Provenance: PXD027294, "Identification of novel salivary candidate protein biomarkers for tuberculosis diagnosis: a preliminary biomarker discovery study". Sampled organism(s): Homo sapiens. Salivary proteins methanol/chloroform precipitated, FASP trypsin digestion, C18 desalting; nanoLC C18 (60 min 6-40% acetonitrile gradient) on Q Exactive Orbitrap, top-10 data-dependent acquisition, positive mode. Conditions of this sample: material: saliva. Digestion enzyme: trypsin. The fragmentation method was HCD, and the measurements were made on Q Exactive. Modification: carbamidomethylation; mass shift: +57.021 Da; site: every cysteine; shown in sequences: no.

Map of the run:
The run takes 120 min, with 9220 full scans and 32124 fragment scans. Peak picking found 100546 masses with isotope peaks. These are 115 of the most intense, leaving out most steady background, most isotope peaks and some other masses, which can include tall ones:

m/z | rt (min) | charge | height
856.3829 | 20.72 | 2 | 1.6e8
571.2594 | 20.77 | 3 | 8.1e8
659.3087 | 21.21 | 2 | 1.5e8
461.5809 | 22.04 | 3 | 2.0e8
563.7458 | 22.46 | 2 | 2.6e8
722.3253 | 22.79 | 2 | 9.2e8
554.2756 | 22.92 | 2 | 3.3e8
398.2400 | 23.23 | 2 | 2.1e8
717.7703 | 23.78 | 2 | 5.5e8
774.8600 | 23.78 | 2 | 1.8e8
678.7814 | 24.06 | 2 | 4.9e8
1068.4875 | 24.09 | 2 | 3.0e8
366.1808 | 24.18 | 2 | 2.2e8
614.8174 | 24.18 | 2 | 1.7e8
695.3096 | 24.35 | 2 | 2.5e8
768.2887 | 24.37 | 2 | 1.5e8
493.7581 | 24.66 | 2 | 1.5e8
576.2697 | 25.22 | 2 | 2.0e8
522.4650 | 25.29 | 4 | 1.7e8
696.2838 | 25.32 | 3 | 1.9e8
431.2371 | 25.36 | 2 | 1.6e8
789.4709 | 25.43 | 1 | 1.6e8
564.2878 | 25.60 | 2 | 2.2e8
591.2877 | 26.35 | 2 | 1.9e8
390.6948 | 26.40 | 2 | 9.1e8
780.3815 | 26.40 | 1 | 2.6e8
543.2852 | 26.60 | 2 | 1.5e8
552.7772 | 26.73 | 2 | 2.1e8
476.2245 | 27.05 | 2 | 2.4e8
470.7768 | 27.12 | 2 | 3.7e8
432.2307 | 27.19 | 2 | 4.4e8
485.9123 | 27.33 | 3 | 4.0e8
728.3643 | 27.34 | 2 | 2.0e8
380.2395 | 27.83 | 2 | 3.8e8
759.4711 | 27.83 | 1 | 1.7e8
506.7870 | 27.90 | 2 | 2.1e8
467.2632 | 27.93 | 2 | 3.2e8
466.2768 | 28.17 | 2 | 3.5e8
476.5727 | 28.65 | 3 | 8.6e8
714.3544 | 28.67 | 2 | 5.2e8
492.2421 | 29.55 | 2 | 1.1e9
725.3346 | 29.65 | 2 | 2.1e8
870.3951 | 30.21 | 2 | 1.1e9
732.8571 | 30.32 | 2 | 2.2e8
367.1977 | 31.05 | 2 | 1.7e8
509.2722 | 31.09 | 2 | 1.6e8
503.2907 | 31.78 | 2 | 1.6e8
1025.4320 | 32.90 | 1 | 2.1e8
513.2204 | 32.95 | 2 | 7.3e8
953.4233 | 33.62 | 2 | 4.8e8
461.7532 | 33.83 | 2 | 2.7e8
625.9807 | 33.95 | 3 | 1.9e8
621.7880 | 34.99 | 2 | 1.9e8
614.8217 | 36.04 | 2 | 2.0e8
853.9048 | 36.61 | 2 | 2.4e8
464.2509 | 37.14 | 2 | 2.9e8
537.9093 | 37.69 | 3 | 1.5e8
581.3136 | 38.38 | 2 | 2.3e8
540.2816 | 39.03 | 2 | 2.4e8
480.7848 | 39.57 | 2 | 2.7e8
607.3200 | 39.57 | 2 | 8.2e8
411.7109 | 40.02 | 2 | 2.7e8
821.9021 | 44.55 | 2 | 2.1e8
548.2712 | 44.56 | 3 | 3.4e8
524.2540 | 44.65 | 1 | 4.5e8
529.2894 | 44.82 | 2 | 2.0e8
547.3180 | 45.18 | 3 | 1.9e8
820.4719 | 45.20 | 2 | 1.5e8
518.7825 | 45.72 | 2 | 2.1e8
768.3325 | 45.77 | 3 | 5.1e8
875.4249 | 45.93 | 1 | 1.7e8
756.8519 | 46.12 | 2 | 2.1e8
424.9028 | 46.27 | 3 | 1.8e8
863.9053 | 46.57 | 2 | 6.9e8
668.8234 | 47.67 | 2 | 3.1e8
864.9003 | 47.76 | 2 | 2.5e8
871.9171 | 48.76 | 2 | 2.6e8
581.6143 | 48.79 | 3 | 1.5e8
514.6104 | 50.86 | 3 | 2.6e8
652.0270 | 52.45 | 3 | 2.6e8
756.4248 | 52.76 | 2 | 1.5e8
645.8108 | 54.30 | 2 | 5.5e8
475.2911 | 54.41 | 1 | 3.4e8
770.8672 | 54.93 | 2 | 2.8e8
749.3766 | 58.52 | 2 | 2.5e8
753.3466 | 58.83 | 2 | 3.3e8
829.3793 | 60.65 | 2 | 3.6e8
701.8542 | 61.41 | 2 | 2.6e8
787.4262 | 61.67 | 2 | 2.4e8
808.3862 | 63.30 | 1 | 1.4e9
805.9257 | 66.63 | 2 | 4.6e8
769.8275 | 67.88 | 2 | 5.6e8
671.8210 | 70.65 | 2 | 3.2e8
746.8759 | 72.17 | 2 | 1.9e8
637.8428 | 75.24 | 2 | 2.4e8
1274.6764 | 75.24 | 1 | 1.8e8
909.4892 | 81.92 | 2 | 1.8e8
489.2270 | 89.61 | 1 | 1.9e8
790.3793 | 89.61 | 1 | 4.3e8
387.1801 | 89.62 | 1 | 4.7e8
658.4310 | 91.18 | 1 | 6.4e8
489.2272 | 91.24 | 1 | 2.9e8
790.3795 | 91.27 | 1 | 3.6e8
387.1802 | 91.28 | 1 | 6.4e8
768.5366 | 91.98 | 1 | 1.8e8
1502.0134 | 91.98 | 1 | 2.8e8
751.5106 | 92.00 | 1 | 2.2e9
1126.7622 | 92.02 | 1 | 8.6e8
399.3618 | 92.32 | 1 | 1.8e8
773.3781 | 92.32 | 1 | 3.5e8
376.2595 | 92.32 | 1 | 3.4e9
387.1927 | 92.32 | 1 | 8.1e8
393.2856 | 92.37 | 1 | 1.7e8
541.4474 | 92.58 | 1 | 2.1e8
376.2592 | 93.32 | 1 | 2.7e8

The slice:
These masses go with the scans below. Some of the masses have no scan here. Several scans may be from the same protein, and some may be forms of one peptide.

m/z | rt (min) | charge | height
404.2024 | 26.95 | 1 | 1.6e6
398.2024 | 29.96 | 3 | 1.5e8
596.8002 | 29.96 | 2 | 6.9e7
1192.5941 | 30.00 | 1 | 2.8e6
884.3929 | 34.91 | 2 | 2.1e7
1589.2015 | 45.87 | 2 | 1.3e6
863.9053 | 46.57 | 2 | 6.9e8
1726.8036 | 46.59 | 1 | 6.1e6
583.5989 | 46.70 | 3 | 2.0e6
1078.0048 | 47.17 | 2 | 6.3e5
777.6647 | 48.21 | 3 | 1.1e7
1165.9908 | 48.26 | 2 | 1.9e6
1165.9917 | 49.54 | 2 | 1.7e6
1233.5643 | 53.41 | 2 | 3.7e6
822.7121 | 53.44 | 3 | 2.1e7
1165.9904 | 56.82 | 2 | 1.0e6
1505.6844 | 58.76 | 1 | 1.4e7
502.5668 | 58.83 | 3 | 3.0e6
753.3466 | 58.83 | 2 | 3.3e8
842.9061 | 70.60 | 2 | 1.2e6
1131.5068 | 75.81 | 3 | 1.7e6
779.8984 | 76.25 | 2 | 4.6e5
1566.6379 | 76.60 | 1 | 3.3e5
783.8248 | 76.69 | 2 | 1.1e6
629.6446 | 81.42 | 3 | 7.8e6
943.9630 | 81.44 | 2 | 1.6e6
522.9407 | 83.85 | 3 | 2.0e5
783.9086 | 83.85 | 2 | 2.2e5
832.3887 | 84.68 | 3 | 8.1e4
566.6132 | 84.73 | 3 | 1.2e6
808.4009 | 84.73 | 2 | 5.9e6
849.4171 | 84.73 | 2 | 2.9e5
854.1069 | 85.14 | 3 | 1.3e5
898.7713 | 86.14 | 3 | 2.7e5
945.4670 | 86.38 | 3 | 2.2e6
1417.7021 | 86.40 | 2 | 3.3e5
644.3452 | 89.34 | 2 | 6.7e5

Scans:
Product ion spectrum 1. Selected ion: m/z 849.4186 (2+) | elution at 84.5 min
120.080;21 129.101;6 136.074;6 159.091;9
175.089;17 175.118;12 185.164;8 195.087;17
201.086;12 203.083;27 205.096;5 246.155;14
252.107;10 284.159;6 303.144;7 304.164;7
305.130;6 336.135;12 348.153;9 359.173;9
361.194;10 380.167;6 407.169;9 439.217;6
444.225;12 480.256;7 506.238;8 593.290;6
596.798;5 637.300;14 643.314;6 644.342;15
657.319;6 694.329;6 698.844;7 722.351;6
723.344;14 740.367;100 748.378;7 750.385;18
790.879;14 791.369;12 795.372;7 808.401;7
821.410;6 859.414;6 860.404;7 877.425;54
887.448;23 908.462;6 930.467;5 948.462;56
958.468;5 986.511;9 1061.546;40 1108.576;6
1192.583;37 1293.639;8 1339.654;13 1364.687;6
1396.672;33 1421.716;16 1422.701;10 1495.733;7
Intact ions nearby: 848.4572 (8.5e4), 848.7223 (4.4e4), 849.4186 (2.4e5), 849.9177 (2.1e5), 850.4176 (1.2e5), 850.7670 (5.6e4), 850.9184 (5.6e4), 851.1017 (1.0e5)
Peptide matches:
* MAVGFMLAHPYGFTR (very high)
Labelled peaks: 175.12: y1, 480.26: y4, 643.31: y5, 740.37: y6, 877.43: y7, 439.22: y7(2+), 948.46: y8, 1061.55: y9, 1192.58: y10, 596.80: y10(2+), 1339.65: y11, 1396.67: y12, 698.84: y12(2+), 1495.73: y13, 748.38: y13(2+), 203.08: b2, 359.17: b4, 506.24: b5, 821.41: b8, 958.47: b9, 722.35: y6-H2O, 723.34: y6-NH3, 859.41: y7-H2O, 860.40: y7-NH3, 930.47: y8-H2O, 175.09: a2, 205.10: internal-GF, 304.16: internal-VGF, 336.14: internal-GFM, 120.08: imm F, 136.07: imm Y

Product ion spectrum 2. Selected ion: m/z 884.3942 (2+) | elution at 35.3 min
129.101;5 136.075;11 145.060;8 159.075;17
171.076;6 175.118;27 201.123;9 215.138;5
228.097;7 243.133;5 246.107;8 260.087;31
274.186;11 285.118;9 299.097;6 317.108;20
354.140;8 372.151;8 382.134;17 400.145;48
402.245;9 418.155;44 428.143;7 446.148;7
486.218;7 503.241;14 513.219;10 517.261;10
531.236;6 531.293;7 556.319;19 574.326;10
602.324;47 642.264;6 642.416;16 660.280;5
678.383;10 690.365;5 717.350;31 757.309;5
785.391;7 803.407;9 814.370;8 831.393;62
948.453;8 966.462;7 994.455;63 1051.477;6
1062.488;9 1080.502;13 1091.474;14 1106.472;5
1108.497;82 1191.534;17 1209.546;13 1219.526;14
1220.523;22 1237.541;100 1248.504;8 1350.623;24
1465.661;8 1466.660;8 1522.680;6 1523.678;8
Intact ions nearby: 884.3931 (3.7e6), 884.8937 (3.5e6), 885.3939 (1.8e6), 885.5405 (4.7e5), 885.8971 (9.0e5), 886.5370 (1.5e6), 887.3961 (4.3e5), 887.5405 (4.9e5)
Peptide matches:
* TGSGDIENYNDAT[Formyl]QVR (high)
Labelled peaks: 175.12: y1, 274.19: y2, 402.25: y3, 602.32: y5, 717.35: y6, 831.39: y7, 994.46: y8, 1108.50: y9, 1237.54: y10, 1350.62: y11, 1465.66: y12, 1522.68: y13, 159.08: b2, 246.11: b3, 418.16: b5, 531.24: b6, 660.28: b7, 814.37: y7-NH3, 1091.47: y9-NH3, 1219.53: y10-H2O, 1220.52: y10-NH3, 228.10: b3-H2O, 285.12: b4-H2O, 400.15: b5-H2O, 503.24: a6, 145.06: internal-GS, 215.14: internal-IE-CO, 243.13: internal-IE, 260.09: internal-SGD, 317.11: internal-GSGD, 136.08: imm Y, 1466.66: y12 iso1, 1523.68: y13 iso1

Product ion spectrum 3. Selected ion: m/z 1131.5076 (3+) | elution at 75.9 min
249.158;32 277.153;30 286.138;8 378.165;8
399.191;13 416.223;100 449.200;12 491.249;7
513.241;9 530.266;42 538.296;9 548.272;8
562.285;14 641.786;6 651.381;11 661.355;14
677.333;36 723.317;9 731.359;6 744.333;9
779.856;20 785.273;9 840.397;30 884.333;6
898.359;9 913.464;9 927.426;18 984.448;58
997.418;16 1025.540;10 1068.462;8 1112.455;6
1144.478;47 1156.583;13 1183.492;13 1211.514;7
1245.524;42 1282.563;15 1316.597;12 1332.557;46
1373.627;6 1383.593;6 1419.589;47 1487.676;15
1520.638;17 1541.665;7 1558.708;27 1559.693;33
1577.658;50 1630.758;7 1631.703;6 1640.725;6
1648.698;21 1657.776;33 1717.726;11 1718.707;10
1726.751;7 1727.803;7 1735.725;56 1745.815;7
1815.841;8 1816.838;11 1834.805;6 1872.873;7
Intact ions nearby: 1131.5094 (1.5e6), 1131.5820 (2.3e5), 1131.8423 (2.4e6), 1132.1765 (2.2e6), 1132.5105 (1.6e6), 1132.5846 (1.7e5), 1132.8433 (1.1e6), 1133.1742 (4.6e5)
Peptide matches:
* IYVDAVINHMCGNAVSAGTSSTCGSYFNPGSR (very high)
Labelled peaks: 416.22: y4, 530.27: y5, 677.33: y6, 840.40: y7, 927.43: y8, 984.45: y9, 1144.48: y10, 1245.52: y11, 1332.56: y12, 1419.59: y13, 1520.64: y14, 1577.66: y15, 1648.70: y16, 1735.73: y17, 1834.81: y18, 277.15: b2, 491.25: b4, 562.29: b5, 661.36: b6, 1025.54: b9, 1156.58: b10, 1316.60: b11, 1373.63: b12, 1487.68: b13, 744.33: b13(2+), 1558.71: b14, 779.86: b14(2+), 1657.78: b15, 1815.84: b17, 1872.87: b18, 513.24: y5-NH3, 1717.73: y17-H2O, 1718.71: y17-NH3, 249.16: a2, 286.14: internal-VDA, 378.17: internal-YVD, 449.20: internal-YVDA, 1816.84: b17 iso1

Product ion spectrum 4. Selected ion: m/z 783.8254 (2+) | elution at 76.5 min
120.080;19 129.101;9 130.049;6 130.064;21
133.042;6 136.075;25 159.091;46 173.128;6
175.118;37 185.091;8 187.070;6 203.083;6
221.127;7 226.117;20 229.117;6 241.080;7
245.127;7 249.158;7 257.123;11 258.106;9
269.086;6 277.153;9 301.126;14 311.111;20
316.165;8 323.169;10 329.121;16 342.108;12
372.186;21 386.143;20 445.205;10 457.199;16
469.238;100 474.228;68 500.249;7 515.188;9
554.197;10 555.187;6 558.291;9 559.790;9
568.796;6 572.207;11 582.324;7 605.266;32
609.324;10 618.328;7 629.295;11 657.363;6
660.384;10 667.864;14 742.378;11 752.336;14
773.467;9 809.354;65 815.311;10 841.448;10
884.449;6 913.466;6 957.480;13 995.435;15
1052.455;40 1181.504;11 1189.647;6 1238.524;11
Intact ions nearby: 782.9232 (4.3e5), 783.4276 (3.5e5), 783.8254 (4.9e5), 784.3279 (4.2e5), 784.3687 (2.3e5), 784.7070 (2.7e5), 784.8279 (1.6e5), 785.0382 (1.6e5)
Peptide matches:
* [Formyl]-NWGEGWGFMPSDR (high)
Labelled peaks: 175.12: y1, 474.23: y4, 605.27: y5, 752.34: y6, 809.35: y7, 995.44: y8, 1052.46: y9, 1181.50: y10, 1238.52: y11, 329.12: b2, 386.14: b3, 515.19: b4, 572.21: b5, 815.31: b7, 457.20: y4-NH3, 311.11: b2-H2O, 554.20: b5-H2O, 555.19: b5-NH3, 301.13: a2, 185.09: internal-PS, 187.07: internal-GE, 120.08: imm F, 159.09: imm W

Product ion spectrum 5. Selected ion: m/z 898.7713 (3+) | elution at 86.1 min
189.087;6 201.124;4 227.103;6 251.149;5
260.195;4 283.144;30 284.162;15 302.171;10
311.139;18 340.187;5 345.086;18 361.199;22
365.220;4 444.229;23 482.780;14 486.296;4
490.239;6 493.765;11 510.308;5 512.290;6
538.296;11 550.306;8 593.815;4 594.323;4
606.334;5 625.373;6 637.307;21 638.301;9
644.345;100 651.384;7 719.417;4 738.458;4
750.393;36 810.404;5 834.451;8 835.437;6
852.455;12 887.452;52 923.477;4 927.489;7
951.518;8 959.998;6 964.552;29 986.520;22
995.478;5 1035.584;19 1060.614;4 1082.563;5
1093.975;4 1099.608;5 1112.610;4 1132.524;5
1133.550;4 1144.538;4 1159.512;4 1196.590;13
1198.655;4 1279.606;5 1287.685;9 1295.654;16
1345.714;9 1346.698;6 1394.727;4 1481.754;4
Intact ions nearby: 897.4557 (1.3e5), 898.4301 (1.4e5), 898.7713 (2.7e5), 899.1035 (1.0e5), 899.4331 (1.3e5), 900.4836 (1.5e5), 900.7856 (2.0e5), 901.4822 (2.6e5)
Peptide matches:
* WAQYSSNTQQGRTSIVHLFEWR (high)
Labelled peaks: 361.20: y2, 490.24: y3, 637.31: y4, 750.39: y5, 887.45: y6, 444.23: y6(2+), 986.52: y7, 493.77: y7(2+), 1099.61: y8, 550.31: y8(2+), 593.82: y9(2+), 1287.69: y10, 644.35: y10(2+), 189.09: internal-TS, 201.12: internal-SI, 251.15: internal-HL, 284.16: internal-TSI-H2O, 302.17: internal-TSI, 594.32: y9(2+) iso1

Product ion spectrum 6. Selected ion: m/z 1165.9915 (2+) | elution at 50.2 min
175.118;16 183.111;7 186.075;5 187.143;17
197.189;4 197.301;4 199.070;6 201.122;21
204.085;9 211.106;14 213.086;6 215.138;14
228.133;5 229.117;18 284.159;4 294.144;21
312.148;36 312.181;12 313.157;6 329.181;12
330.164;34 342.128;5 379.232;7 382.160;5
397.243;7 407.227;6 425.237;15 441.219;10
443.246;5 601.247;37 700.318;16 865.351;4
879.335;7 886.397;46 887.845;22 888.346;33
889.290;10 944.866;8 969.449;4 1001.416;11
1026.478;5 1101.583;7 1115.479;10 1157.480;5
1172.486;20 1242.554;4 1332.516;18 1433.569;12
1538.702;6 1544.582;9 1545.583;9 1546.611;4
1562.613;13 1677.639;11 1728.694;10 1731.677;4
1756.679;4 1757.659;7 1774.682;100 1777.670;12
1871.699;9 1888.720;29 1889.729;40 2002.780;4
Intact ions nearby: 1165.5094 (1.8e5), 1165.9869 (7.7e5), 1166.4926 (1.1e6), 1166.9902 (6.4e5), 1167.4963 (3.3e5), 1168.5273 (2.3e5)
Peptide matches:
* EVTINPDT[Formyl]TCGNDWVCEHR (high)
* EVTINPDTT[Formyl]CGNDWVCEHR (very low)
Labelled peaks under the best match: 175.12: y1, 312.18: y2, 441.22: y3, 601.25: y4, 700.32: y5, 886.40: y6, 1001.42: y7, 1172.49: y9, 1332.52: y10, 1433.57: y11, 1562.61: y12, 1677.64: y13, 1774.68: y14, 887.85: y14(2+), 1888.72: y15, 944.87: y15(2+), 229.12: b2, 330.16: b3, 443.25: b4, 1544.58: y12-H2O, 1545.58: y12-NH3, 1756.68: y14-H2O, 1757.66: y14-NH3, 879.34: y14-NH3(2+), 1871.70: y15-NH3, 211.11: b2-H2O, 425.24: b4-H2O, 2002.78: b17-NH3, 201.12: a2, 1157.48: prec-NH3(2+), 187.14: internal-TI-CO, 213.09: internal-PD, 215.14: internal-TI, 228.13: internal-IN, 329.18: internal-TIN, 342.13: internal-PDT[Formyl], 888.35: y14(2+) iso1, 1889.73: y15 iso1

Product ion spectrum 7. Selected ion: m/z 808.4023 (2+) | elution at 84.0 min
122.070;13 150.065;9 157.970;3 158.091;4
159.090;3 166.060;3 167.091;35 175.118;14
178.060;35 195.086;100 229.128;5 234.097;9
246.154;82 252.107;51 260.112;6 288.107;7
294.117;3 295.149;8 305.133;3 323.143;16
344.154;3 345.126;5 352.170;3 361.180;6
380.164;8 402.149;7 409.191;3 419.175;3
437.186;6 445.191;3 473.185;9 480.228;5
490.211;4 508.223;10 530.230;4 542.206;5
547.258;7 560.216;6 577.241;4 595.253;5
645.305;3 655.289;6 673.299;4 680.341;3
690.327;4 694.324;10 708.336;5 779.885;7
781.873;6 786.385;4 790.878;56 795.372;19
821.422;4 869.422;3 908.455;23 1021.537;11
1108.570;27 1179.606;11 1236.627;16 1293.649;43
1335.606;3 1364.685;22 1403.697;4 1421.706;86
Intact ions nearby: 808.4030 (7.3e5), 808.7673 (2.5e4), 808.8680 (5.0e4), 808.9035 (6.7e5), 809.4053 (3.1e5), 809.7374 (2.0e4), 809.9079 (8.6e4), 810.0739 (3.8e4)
Peptide matches:
* GHGAGGASILTFWDAR (very high)
Labelled peaks: 175.12: y1, 246.15: y2, 361.18: y3, 547.26: y4, 694.32: y5, 795.37: y6, 908.46: y7, 1021.54: y8, 1108.57: y9, 1179.61: y10, 1236.63: y11, 1293.65: y12, 1364.69: y13, 1421.71: y14, 779.89: y15(2+), 195.09: b2, 252.11: b3, 323.14: b4, 380.16: b5, 437.19: b6, 508.22: b7, 595.25: b8, 708.34: b9, 821.42: b10, 158.09: y1-NH3, 229.13: y2-NH3, 344.15: y3-NH3, 530.23: y4-NH3, 1403.70: y14-H2O, 234.10: b3-H2O, 305.13: b4-H2O, 419.18: b6-H2O, 490.21: b7-H2O, 577.24: b8-H2O, 690.33: b9-H2O, 167.09: a2, 295.15: a4, 352.17: a5, 409.19: a6, 480.23: a7, 680.34: a9, 159.09: imm W

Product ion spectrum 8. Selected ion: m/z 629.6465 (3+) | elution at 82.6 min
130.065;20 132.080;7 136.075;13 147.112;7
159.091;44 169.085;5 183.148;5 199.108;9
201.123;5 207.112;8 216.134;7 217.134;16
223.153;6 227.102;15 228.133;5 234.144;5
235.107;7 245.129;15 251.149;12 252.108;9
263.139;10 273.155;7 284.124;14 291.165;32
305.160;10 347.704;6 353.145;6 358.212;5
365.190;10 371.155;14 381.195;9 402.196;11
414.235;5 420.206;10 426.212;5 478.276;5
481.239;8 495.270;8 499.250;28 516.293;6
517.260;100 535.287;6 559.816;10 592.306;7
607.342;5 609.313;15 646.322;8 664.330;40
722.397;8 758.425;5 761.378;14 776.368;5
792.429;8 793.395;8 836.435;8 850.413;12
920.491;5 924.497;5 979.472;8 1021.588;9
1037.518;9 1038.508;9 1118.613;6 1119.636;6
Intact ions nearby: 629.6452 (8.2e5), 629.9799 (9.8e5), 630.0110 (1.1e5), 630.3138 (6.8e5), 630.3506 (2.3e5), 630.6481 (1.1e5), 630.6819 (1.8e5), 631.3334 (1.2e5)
Peptide matches:
* LHNLNSNWFPEGSKPF (very high)
Labelled peaks: 263.14: y2, 535.29: y5, 664.33: y6, 761.38: y7, 381.20: y7(2+), 251.15: b2, 365.19: b3, 478.28: b4, 793.40: b7, 979.47: b8, 245.13: y2-H2O, 646.32: y6-H2O, 776.37: b7-NH3, 481.24: b8-H2O(2+), 223.15: a2, 273.16: internal-GSK, 284.12: internal-PEG, 371.16: internal-PEGS, 402.20: internal-EGSK, 499.25: internal-PEGSK, 159.09: imm W

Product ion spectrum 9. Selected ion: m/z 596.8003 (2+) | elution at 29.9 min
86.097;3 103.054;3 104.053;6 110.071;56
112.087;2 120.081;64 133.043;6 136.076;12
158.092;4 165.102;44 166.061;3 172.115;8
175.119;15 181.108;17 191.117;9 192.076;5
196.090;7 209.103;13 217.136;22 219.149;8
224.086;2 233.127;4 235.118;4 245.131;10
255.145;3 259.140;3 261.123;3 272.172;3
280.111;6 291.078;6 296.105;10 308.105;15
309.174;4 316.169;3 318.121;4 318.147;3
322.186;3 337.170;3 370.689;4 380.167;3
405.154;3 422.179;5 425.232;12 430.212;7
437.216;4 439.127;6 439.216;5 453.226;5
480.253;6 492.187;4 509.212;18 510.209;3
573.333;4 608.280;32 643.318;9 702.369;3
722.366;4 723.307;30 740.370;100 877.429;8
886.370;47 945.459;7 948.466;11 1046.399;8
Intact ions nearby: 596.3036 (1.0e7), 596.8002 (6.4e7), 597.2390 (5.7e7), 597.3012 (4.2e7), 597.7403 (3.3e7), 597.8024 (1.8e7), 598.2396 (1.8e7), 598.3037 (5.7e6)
Compared with scan 1, the neutral mass is about 505.24 Da lighter. Shared peaks include scan 1's y1, y4, y5, y6, y7, y7(2+) and y8. Shifted by that mass: scan 1's b8 to 316.17 (b3 here), b9 to 453.23 (b4 here).
Peptide matches:
* MLAHPYGFTR (very high)
Labelled peaks: 175.12: y1, 480.25: y4, 643.32: y5, 740.37: y6, 370.69: y6(2+), 877.43: y7, 439.22: y7(2+), 948.47: y8, 245.13: b2, 316.17: b3, 453.23: b4, 158.09: y1-NH3, 259.14: y2-NH3, 722.37: y6-H2O, 430.21: y7-H2O(2+), 217.14: a2, 425.23: a4, 181.11: internal-AH-CO, 209.10: internal-AH, 233.13: internal-PY-CO, 235.12: internal-HP, 261.12: internal-PY, 322.19: internal-LAH, 86.10: imm L/I, 104.05: imm M, 110.07: imm H, 112.09: imm R-NH3, 120.08: imm F, 136.08: imm Y

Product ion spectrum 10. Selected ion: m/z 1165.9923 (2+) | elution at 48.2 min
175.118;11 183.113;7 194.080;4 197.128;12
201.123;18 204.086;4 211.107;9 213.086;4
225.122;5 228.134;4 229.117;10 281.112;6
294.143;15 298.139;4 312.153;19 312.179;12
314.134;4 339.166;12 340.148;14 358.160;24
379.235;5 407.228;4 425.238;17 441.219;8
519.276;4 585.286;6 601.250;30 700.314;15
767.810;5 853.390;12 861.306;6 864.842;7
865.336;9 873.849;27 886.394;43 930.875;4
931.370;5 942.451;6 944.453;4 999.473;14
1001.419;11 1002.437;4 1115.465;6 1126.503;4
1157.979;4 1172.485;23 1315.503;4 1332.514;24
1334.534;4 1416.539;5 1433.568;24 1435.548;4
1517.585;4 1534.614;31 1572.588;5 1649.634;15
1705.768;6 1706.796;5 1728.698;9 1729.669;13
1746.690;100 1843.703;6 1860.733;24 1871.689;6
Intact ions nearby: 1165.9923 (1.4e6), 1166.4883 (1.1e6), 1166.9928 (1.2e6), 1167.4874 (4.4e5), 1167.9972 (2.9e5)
The same precursor as scan 6, but 2 min earlier. A modification may sit on another residue here, which would move the fragments between the two sites. Recurring here: that scan's y3, y4, y5, y6, y7, y9, y10 and y11.
Peptide matches:
* EVT[Formyl]INPDTTCGNDWVCEHR (high)
Labelled peaks: 175.12: y1, 312.18: y2, 441.22: y3, 601.25: y4, 700.31: y5, 886.39: y6, 1001.42: y7, 1115.47: y8, 1172.49: y9, 1332.51: y10, 1433.57: y11, 1534.61: y12, 767.81: y12(2+), 1649.63: y13, 1746.69: y14, 873.85: y14(2+), 1860.73: y15, 930.88: y15(2+), 229.12: b2, 358.16: b3, 585.29: b5, 1416.54: y11-NH3, 1517.59: y12-NH3, 1729.67: y14-NH3, 864.84: y14-H2O(2+), 865.34: y14-NH3(2+), 1843.70: y15-NH3, 211.11: b2-H2O, 340.15: b3-H2O, 201.12: a2, 213.09: internal-PD, 228.13: internal-IN, 314.13: internal-PDT, 931.37: y15(2+) iso1

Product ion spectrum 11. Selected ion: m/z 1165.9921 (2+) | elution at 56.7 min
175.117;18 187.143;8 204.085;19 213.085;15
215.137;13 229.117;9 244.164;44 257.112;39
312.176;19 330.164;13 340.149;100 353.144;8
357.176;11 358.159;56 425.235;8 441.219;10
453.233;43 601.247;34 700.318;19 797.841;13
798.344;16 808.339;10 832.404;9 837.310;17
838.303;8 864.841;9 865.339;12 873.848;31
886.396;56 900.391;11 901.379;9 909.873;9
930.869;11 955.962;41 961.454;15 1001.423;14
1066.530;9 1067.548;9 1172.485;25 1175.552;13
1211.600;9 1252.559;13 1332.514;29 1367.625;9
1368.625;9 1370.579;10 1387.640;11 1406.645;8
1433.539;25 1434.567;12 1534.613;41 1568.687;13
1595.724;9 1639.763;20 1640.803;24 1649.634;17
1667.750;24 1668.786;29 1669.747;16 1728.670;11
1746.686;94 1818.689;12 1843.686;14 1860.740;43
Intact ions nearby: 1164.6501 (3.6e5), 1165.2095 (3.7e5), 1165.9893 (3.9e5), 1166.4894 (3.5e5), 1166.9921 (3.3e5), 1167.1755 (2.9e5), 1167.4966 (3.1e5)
Same precursor as scan 10, but 9 min later. A modification may sit on another residue here, which would move the fragments between the two sites. The peaks in common include scan 10's y9, y10, y12, y13, y14, y14(2+), y15 and y15(2+).
Peptide matches:
* [Formyl]-EVTINPDTTCGNDWVCEHR (low)
* EVT[Formyl]INPDTTCGNDWVCEHR (low)
Labelled peaks under the best match: 175.12: y1, 312.18: y2, 441.22: y3, 601.25: y4, 700.32: y5, 886.40: y6, 1001.42: y7, 1172.49: y9, 1332.51: y10, 1534.61: y12, 1649.63: y13, 1746.69: y14, 873.85: y14(2+), 1860.74: y15, 930.87: y15(2+), 257.11: b2, 358.16: b3, 1728.67: y14-H2O, 864.84: y14-H2O(2+), 865.34: y14-NH3(2+), 1843.69: y15-NH3, 340.15: b3-H2O, 453.23: b4-H2O, 229.12: a2, 330.16: a3, 187.14: internal-TI-CO, 213.09: internal-PD, 215.14: internal-TI

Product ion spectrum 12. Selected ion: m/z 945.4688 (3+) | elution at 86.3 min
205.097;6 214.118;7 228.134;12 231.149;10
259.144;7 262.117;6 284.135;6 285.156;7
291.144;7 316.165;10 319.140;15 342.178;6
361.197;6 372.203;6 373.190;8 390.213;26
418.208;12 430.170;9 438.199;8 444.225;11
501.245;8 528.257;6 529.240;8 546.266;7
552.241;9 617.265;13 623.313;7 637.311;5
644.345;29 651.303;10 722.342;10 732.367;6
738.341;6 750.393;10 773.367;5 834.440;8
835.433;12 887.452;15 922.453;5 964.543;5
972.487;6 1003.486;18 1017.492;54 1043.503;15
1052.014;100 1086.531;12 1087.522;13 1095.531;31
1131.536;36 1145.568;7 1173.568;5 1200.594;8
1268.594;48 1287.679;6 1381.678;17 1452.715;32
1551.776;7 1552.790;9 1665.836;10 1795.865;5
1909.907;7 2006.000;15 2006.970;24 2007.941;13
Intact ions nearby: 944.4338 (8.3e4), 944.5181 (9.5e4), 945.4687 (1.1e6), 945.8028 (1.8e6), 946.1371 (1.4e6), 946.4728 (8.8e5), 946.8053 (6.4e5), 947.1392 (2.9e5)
Peptide matches:
* GFGGVQVSPPNENVAIHNPFRPWWE (very high)
Labelled peaks: 617.27: y4, 773.37: y5, 1017.49: y7, 1131.54: y8, 1268.59: y9, 1381.68: y10, 1452.72: y11, 1551.78: y12, 1665.84: y13, 1003.49: y16(2+), 1052.01: y17(2+), 1095.53: y18(2+), 205.10: b2, 262.12: b3, 319.14: b4, 418.21: b5, 546.27: b6, 732.37: b8, 1043.50: y17-NH3(2+), 1086.53: y18-H2O(2+), 528.26: b6-H2O, 529.24: b6-NH3, 291.14: a4, 390.21: a5, 214.12: internal-NV, 228.13: internal-VQ, 285.16: internal-GVQ, 342.18: internal-GGVQ, 438.20: internal-PPNE, 552.24: internal-PPNEN, 1552.79: y12 iso1

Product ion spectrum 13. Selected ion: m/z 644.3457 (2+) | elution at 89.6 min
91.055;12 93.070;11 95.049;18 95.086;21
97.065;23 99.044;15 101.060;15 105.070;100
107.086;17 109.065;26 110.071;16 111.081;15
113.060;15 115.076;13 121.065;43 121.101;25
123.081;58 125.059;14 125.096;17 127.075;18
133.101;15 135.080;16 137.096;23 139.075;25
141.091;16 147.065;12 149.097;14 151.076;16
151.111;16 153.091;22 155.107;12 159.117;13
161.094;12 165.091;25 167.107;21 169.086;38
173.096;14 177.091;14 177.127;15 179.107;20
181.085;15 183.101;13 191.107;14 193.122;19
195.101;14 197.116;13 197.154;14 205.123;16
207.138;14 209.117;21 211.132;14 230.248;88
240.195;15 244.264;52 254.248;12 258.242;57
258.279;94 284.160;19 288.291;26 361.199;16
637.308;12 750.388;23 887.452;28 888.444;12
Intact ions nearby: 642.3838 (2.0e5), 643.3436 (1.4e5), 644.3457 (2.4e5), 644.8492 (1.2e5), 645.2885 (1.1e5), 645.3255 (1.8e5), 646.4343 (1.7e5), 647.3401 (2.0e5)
Relative to scan 5, the neutral mass is about 1406.62 Da lighter. The peaks in common include scan 5's y2, y4, y5 and y6.
Peptide matches:
* TSIVHLFEWR (high)
Labelled peaks: 361.20: y2, 637.31: y4, 750.39: y5, 887.45: y6, 284.16: b3-H2O, 161.09: a2, 110.07: imm H

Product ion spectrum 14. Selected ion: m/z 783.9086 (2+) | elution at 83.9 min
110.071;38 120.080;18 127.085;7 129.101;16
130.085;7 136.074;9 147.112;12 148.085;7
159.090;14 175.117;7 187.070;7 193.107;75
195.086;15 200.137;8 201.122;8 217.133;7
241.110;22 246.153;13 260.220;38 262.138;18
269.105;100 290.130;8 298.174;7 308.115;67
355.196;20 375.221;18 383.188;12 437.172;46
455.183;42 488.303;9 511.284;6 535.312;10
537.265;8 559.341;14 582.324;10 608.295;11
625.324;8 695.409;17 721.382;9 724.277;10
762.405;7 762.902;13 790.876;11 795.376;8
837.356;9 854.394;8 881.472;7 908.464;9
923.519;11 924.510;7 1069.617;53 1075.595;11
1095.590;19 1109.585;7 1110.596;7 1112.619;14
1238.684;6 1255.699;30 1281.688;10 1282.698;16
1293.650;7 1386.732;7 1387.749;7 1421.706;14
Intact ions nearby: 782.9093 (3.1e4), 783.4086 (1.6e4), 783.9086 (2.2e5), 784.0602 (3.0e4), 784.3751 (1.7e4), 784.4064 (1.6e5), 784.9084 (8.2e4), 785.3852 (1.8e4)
Peptide matches:
* HMWPGDIK[Carbamyl]AILDK (high)
Labelled peaks: 147.11: y1, 262.14: y2, 375.22: y3, 488.30: y4, 559.34: y5, 1112.62: y10, 269.11: b2, 455.18: b3, 724.28: b6, 129.10: y1-H2O, 130.09: y1-NH3, 1095.59: y10-NH3, 437.17: b3-H2O, 241.11: a2, 383.19: internal-PGDI, 625.32: internal-PGDIK[Carbamyl]A, 110.07: imm H, 159.09: imm W

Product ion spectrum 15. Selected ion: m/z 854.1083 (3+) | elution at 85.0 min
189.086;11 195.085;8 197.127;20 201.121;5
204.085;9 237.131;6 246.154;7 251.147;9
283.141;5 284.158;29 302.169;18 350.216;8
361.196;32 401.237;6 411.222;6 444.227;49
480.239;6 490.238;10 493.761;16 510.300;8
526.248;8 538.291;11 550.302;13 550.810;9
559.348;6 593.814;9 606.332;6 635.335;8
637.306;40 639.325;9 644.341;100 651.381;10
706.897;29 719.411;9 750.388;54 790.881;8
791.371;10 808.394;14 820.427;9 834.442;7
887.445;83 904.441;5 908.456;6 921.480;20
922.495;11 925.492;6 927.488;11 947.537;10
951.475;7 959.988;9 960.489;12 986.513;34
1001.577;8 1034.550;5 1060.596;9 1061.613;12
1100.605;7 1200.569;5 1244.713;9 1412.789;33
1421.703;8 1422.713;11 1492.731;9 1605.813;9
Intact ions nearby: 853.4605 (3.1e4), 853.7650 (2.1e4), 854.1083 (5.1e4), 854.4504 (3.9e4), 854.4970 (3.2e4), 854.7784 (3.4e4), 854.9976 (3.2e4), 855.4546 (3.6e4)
Peptide matches:
* TSIVHLFEWRWVDIALECER at M+1 (low)
Labelled peaks: 189.09: b2, 302.17: b3, 401.24: b4, 538.29: b5, 651.38: b6, 927.49: b8, 635.34: b10(2+), 284.16: b3-H2O, 510.30: a5

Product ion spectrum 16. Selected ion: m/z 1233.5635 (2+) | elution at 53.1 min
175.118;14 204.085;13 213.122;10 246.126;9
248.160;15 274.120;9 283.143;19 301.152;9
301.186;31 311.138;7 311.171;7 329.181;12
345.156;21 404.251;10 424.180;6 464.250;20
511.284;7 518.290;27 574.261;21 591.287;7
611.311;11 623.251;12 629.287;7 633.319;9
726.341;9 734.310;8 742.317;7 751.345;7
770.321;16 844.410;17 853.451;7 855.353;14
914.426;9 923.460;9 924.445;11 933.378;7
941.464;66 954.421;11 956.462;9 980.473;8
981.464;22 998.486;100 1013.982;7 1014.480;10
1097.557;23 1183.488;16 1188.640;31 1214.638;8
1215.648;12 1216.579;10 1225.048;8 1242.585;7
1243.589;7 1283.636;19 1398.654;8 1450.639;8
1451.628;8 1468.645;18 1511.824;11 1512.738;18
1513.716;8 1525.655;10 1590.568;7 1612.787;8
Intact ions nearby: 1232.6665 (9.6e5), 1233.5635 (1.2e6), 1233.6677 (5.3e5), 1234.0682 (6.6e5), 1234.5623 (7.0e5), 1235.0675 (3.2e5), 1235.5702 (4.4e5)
Peptide matches:
* YFEN[Deamidated]GKDVNDWVGPPNDNGVTK (very high)
Labelled peaks: 248.16: y2, 404.25: y4, 518.29: y5, 633.32: y6, 844.41: y8, 941.46: y9, 998.49: y10, 1097.56: y11, 1283.64: y12, 1398.65: y13, 956.46: y18(2+), 1013.98: y19(2+), 311.14: b2, 855.35: b7, 954.42: b8, 1183.49: b10, 1468.65: b12, 1525.66: b13, 923.46: y9-H2O, 924.45: y9-NH3, 980.47: y10-H2O, 981.46: y10-NH3, 1450.64: b12-H2O, 283.14: a2, 1225.05: prec-NH3(2+), 301.15: internal-N[Deamidated]GK, 424.18: internal-PPND, 1014.48: y19(2+) iso1

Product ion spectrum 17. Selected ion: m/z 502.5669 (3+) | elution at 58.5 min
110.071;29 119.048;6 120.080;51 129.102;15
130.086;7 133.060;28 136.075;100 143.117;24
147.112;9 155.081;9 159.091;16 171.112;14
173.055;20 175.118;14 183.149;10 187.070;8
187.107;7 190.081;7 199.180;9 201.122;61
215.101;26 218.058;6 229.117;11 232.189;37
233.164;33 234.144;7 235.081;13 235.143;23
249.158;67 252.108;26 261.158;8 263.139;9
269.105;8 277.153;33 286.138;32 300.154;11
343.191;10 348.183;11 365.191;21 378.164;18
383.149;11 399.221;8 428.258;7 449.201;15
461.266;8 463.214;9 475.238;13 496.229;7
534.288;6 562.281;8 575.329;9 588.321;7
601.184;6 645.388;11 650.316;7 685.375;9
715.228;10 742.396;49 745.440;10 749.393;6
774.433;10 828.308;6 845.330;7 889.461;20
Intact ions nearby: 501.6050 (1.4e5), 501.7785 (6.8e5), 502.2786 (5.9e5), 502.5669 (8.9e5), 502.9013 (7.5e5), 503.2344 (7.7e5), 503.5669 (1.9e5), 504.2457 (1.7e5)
Peptide matches:
* IYVDAVINHMCGN (very high)
Labelled peaks: 133.06: y1, 190.08: y2, 845.33: y7, 277.15: b2, 562.28: b5, 774.43: b7, 173.06: y2-NH3, 601.18: y5-NH3, 715.23: y6-NH3, 828.31: y7-NH3, 249.16: a2, 534.29: a5, 286.14: internal-VDA, 365.19: internal-INH, 378.16: internal-YVD, 383.15: internal-NHM, 399.22: internal-DAVI, 449.20: internal-YVDA, 496.23: internal-INHM, 110.07: imm H, 136.08: imm Y

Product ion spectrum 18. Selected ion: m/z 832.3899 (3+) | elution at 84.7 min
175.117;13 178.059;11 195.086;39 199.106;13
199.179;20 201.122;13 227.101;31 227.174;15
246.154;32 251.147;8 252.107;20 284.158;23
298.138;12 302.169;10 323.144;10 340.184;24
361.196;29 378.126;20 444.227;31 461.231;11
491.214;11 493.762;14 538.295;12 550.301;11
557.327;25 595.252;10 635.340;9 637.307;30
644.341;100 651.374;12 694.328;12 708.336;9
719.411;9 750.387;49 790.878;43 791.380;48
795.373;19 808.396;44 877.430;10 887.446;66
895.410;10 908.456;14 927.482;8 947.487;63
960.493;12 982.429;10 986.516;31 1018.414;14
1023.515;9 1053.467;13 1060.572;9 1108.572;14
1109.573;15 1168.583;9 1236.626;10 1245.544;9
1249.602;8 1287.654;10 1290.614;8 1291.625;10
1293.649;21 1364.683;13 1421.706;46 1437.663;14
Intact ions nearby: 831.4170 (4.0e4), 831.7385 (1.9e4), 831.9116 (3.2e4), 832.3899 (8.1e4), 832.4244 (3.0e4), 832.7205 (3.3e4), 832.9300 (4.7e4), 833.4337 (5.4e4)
Relative to scan 7, this peptide measures about 879.36 Da heavier. The peaks in common include that scan's y5, y6, y7, y9, y11, y12, y13 and y14.
Peptide matches:
* DNHDNQRGHGAGGASILTFWDAR (very high)
Labelled peaks: 175.12: y1, 246.15: y2, 694.33: y5, 795.37: y6, 908.46: y7, 1108.57: y9, 1236.63: y11, 1293.65: y12, 1364.68: y13, 1421.71: y14, 808.40: y16(2+), 1109.57: y9 iso1

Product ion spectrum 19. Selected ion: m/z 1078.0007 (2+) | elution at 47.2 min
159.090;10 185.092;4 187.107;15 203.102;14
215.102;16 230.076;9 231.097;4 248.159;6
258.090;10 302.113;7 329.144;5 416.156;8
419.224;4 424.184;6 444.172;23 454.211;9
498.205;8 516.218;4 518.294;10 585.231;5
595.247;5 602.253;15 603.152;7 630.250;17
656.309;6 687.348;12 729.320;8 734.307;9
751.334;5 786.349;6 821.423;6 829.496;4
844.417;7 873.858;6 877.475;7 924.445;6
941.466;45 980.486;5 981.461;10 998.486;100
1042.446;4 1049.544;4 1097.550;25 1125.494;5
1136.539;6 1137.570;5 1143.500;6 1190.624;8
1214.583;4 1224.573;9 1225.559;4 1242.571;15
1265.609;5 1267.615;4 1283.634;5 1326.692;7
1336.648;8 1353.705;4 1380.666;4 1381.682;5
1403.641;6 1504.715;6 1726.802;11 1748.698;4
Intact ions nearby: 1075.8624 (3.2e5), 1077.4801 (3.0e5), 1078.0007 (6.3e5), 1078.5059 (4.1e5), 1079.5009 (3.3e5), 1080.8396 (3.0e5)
Relative to scan 16, the neutral mass is about 311.13 Da lighter. Recurring here: that scan's y2, y5, y8, y9, y10, y11 and y12.
Peptide matches:
* ENGKDVNDWVGPPNDNGVTK (high)
Labelled peaks: 248.16: y2, 518.29: y5, 844.42: y8, 941.47: y9, 998.49: y10, 1097.55: y11, 1283.63: y12, 1726.80: y16, 656.31: b12(2+), 924.45: y9-NH3, 980.49: y10-H2O, 981.46: y10-NH3, 1265.61: y12-H2O, 1380.67: y13-H2O, 187.11: internal-DV-CO, 215.10: internal-DV, 230.08: internal-ND, 302.11: internal-DW, 329.14: internal-DVN, 416.16: internal-NDW, 424.18: internal-PPND, 444.17: internal-DVND, 595.25: internal-PPNDNG, 159.09: imm W

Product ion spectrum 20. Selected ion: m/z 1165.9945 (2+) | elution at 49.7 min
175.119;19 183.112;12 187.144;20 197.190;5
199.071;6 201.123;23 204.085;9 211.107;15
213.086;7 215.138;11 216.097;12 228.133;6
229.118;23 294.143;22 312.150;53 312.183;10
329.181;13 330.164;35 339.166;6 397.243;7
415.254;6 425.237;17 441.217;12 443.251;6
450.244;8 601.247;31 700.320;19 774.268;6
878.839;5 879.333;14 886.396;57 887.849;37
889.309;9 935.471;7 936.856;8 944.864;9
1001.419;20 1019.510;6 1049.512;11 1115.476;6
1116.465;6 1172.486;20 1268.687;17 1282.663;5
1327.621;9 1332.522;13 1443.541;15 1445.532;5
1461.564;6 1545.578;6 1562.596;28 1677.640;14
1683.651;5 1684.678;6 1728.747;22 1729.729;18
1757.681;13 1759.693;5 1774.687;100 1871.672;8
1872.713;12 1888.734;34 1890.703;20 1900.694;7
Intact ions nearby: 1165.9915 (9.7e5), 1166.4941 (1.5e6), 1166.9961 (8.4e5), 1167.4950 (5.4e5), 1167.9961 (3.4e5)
The same precursor as scan 10, but 2 min later. A modification may sit on another residue here, which would move the fragments between the two sites. Recurring here: that scan's y3, y4, y5, y6, y7, y8, y9 and y10.
Peptide matches:
* EVTINPDTT[Formyl]CGNDWVCEHR (high)
Labelled peaks: 175.12: y1, 312.18: y2, 441.22: y3, 601.25: y4, 700.32: y5, 886.40: y6, 1001.42: y7, 1115.48: y8, 1172.49: y9, 1332.52: y10, 1461.56: y11, 1562.60: y12, 1677.64: y13, 1774.69: y14, 887.85: y14(2+), 1888.73: y15, 944.86: y15(2+), 229.12: b2, 330.16: b3, 443.25: b4, 1443.54: y11-H2O, 1545.58: y12-NH3, 1757.68: y14-NH3, 878.84: y14-H2O(2+), 879.33: y14-NH3(2+), 1871.67: y15-NH3, 211.11: b2-H2O, 312.15: b3-H2O, 425.24: b4-H2O, 201.12: a2, 415.25: a4, 187.14: internal-TI-CO, 213.09: internal-PD, 215.14: internal-TI, 228.13: internal-IN, 329.18: internal-TIN

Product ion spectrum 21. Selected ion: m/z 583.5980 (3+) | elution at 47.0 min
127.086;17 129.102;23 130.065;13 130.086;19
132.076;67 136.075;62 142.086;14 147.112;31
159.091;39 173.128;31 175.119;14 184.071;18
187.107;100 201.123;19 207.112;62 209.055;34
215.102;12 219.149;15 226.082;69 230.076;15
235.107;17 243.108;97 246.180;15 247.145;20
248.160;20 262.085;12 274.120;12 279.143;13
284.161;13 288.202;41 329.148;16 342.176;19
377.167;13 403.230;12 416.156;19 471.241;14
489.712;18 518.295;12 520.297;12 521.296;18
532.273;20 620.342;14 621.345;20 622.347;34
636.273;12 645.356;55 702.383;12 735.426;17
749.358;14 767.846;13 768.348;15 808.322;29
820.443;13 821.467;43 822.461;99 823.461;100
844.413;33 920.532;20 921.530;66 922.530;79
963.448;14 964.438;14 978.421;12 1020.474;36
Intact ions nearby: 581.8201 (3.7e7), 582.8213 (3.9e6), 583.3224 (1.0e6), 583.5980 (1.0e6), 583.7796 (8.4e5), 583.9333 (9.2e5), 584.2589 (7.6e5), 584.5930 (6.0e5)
Peptide matches: unknown

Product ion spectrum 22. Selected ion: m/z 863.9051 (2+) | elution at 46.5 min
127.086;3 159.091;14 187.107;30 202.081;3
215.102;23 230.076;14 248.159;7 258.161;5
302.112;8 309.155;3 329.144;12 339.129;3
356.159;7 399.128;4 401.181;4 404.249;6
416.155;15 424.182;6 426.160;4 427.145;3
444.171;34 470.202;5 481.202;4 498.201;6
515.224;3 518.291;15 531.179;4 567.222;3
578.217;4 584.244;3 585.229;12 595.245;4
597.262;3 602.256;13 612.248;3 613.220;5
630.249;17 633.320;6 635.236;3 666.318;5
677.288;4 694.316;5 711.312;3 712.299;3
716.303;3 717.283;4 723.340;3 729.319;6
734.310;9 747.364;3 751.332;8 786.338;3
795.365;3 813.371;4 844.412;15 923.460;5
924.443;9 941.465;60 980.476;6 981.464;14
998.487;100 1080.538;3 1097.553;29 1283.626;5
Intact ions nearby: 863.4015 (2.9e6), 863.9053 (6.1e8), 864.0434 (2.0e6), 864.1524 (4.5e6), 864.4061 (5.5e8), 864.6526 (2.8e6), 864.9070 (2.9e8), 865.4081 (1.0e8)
Relative to scan 19, this peptide measures about 428.19 Da lighter. Recurring here: that scan's y2, y5, y8, y9, y10, y11 and y12.
Peptide matches:
* DVNDWVGPPNDNGVTK (very high)
Labelled peaks: 248.16: y2, 404.25: y4, 518.29: y5, 633.32: y6, 747.36: y7, 844.41: y8, 941.47: y9, 998.49: y10, 1097.55: y11, 1283.63: y12, 215.10: b2, 329.14: b3, 444.17: b4, 630.25: b5, 729.32: b6, 786.34: b7, 923.46: y9-H2O, 924.44: y9-NH3, 980.48: y10-H2O, 981.46: y10-NH3, 426.16: b4-H2O, 427.15: b4-NH3, 613.22: b5-NH3, 711.31: b6-H2O, 187.11: a2, 602.26: a5, 202.08: internal-ND-CO, 230.08: internal-ND, 302.11: internal-DW, 309.16: internal-PPN, 401.18: internal-DWV, 416.16: internal-NDW, 424.18: internal-PPND, 515.22: internal-VNDW, 595.25: internal-PPNDNG, 597.26: internal-PNDNGV, 159.09: imm W

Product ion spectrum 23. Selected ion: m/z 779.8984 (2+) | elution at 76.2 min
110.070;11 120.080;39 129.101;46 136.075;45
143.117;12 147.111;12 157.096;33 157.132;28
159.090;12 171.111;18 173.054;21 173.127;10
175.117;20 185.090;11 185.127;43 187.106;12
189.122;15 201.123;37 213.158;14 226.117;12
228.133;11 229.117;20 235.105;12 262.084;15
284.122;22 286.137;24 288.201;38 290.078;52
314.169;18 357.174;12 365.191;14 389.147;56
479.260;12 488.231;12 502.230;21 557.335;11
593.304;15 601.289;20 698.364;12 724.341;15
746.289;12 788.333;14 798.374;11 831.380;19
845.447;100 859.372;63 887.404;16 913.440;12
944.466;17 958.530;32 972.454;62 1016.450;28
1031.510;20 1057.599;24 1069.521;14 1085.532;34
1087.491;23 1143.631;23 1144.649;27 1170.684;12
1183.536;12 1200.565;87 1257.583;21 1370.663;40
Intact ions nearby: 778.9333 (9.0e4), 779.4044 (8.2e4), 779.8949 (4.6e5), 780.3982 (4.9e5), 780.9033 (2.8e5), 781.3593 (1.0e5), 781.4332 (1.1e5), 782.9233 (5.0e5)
Peptide matches:
* IAEYMNHLIDIGVA (very high)
Labelled peaks: 189.12: y2, 185.13: b2, 314.17: b3, 859.37: b7, 972.45: b8, 1085.53: b9, 1200.57: b10, 1370.66: b12, 171.11: y2-H2O, 228.13: y3-H2O, 1183.54: b10-NH3, 157.13: a2, 831.38: a7, 286.14: internal-DIG, 365.19: internal-NHL, 479.26: internal-HLID, 110.07: imm H, 136.08: imm Y

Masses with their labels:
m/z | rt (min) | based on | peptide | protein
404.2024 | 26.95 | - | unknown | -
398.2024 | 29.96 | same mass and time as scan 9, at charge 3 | MLAHPYGFTR | AMY1A (or a close relative)
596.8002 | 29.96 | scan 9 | MLAHPYGFTR | AMY1A (or a close relative)
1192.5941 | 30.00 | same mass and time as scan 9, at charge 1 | MLAHPYGFTR | AMY1A (or a close relative)
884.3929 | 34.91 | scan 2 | TGSGDIENYNDAT[Formyl]QVR | AMY1A (or a close relative)
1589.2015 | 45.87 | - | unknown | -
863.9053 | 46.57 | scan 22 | DVNDWVGPPNDNGVTK | AMY1A
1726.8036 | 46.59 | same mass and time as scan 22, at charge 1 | DVNDWVGPPNDNGVTK | AMY1A
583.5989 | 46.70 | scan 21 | unknown | -
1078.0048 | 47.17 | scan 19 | ENGKDVNDWVGPPNDNGVTK | AMY1A
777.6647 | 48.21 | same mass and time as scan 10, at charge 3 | EVT[Formyl]INPDTTCGNDWVCEHR | AMY1A (or a close relative)
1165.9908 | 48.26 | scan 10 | EVT[Formyl]INPDTTCGNDWVCEHR | AMY1A (or a close relative)
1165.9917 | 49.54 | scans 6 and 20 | EVTINPDTT[Formyl]CGNDWVCEHR | AMY1A (or a close relative)
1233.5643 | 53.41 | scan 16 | YFEN[Deamidated]GKDVNDWVGPPNDNGVTK | AMY1A
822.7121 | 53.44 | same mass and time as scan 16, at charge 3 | YFEN[Deamidated]GKDVNDWVGPPNDNGVTK | AMY1A
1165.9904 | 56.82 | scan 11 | [Formyl]-EVTINPDTTCGNDWVCEHR (site uncertain) | AMY1A (or a close relative)
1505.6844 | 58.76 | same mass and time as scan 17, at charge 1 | IYVDAVINHMCGN | AMY1A (or a close relative)
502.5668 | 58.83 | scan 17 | IYVDAVINHMCGN | AMY1A (or a close relative)
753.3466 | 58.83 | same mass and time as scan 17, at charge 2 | IYVDAVINHMCGN | AMY1A (or a close relative)
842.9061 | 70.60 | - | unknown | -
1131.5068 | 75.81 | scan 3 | IYVDAVINHMCGNAVSAGTSSTCGSYFNPGSR | AMY1A (or a close relative)
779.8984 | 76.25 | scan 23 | IAEYMNHLIDIGVA | AMY1A (or a close relative)
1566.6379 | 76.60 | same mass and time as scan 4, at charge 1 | [Formyl]-NWGEGWGFMPSDR | AMY1A (or a close relative)
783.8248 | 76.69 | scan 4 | [Formyl]-NWGEGWGFMPSDR | AMY1A (or a close relative)
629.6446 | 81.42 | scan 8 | LHNLNSNWFPEGSKPF | AMY1A
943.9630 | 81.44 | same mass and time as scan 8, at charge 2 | LHNLNSNWFPEGSKPF | AMY1A
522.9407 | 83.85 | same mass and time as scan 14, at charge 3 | HMWPGDIK[Carbamyl]AILDK | AMY1A (or a close relative)
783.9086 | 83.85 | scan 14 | HMWPGDIK[Carbamyl]AILDK | AMY1A (or a close relative)
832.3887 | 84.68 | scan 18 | DNHDNQRGHGAGGASILTFWDAR | AMY1A (or a close relative)
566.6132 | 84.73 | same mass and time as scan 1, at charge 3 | MAVGFMLAHPYGFTR | AMY1A (or a close relative)
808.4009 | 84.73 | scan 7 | GHGAGGASILTFWDAR | AMY1A (or a close relative)
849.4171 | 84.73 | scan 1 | MAVGFMLAHPYGFTR | AMY1A (or a close relative)
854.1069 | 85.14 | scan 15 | TSIVHLFEWRWVDIALECER at M+1 (only a guess) | AMY1A (or a close relative), if the peptide is right
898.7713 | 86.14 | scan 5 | WAQYSSNTQQGRTSIVHLFEWR | AMY1A
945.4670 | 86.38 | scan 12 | GFGGVQVSPPNENVAIHNPFRPWWE | AMY1A (or a close relative)
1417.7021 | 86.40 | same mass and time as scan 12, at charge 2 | GFGGVQVSPPNENVAIHNPFRPWWE | AMY1A (or a close relative)
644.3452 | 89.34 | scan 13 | TSIVHLFEWR | AMY1A (or a close relative)

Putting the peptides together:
- Scans 1, 2, 3, 4, 5, 6, 7, 8, 9, 10, 11, 12, 13, 14, 16, 17, 18, 19, 20, 22 and 23: 18 peptides of Alpha-amylase 1A (AMY1A, P0DUB6). These scans cover residues 14-35, 51-75, 108-139, 158-173, 194-207, 216-244, 294-306, 312-334, 338-352 and 362-402 of its 511 residues. 13 of the peptides could also come from a close relative. Scan 15 may belong here too.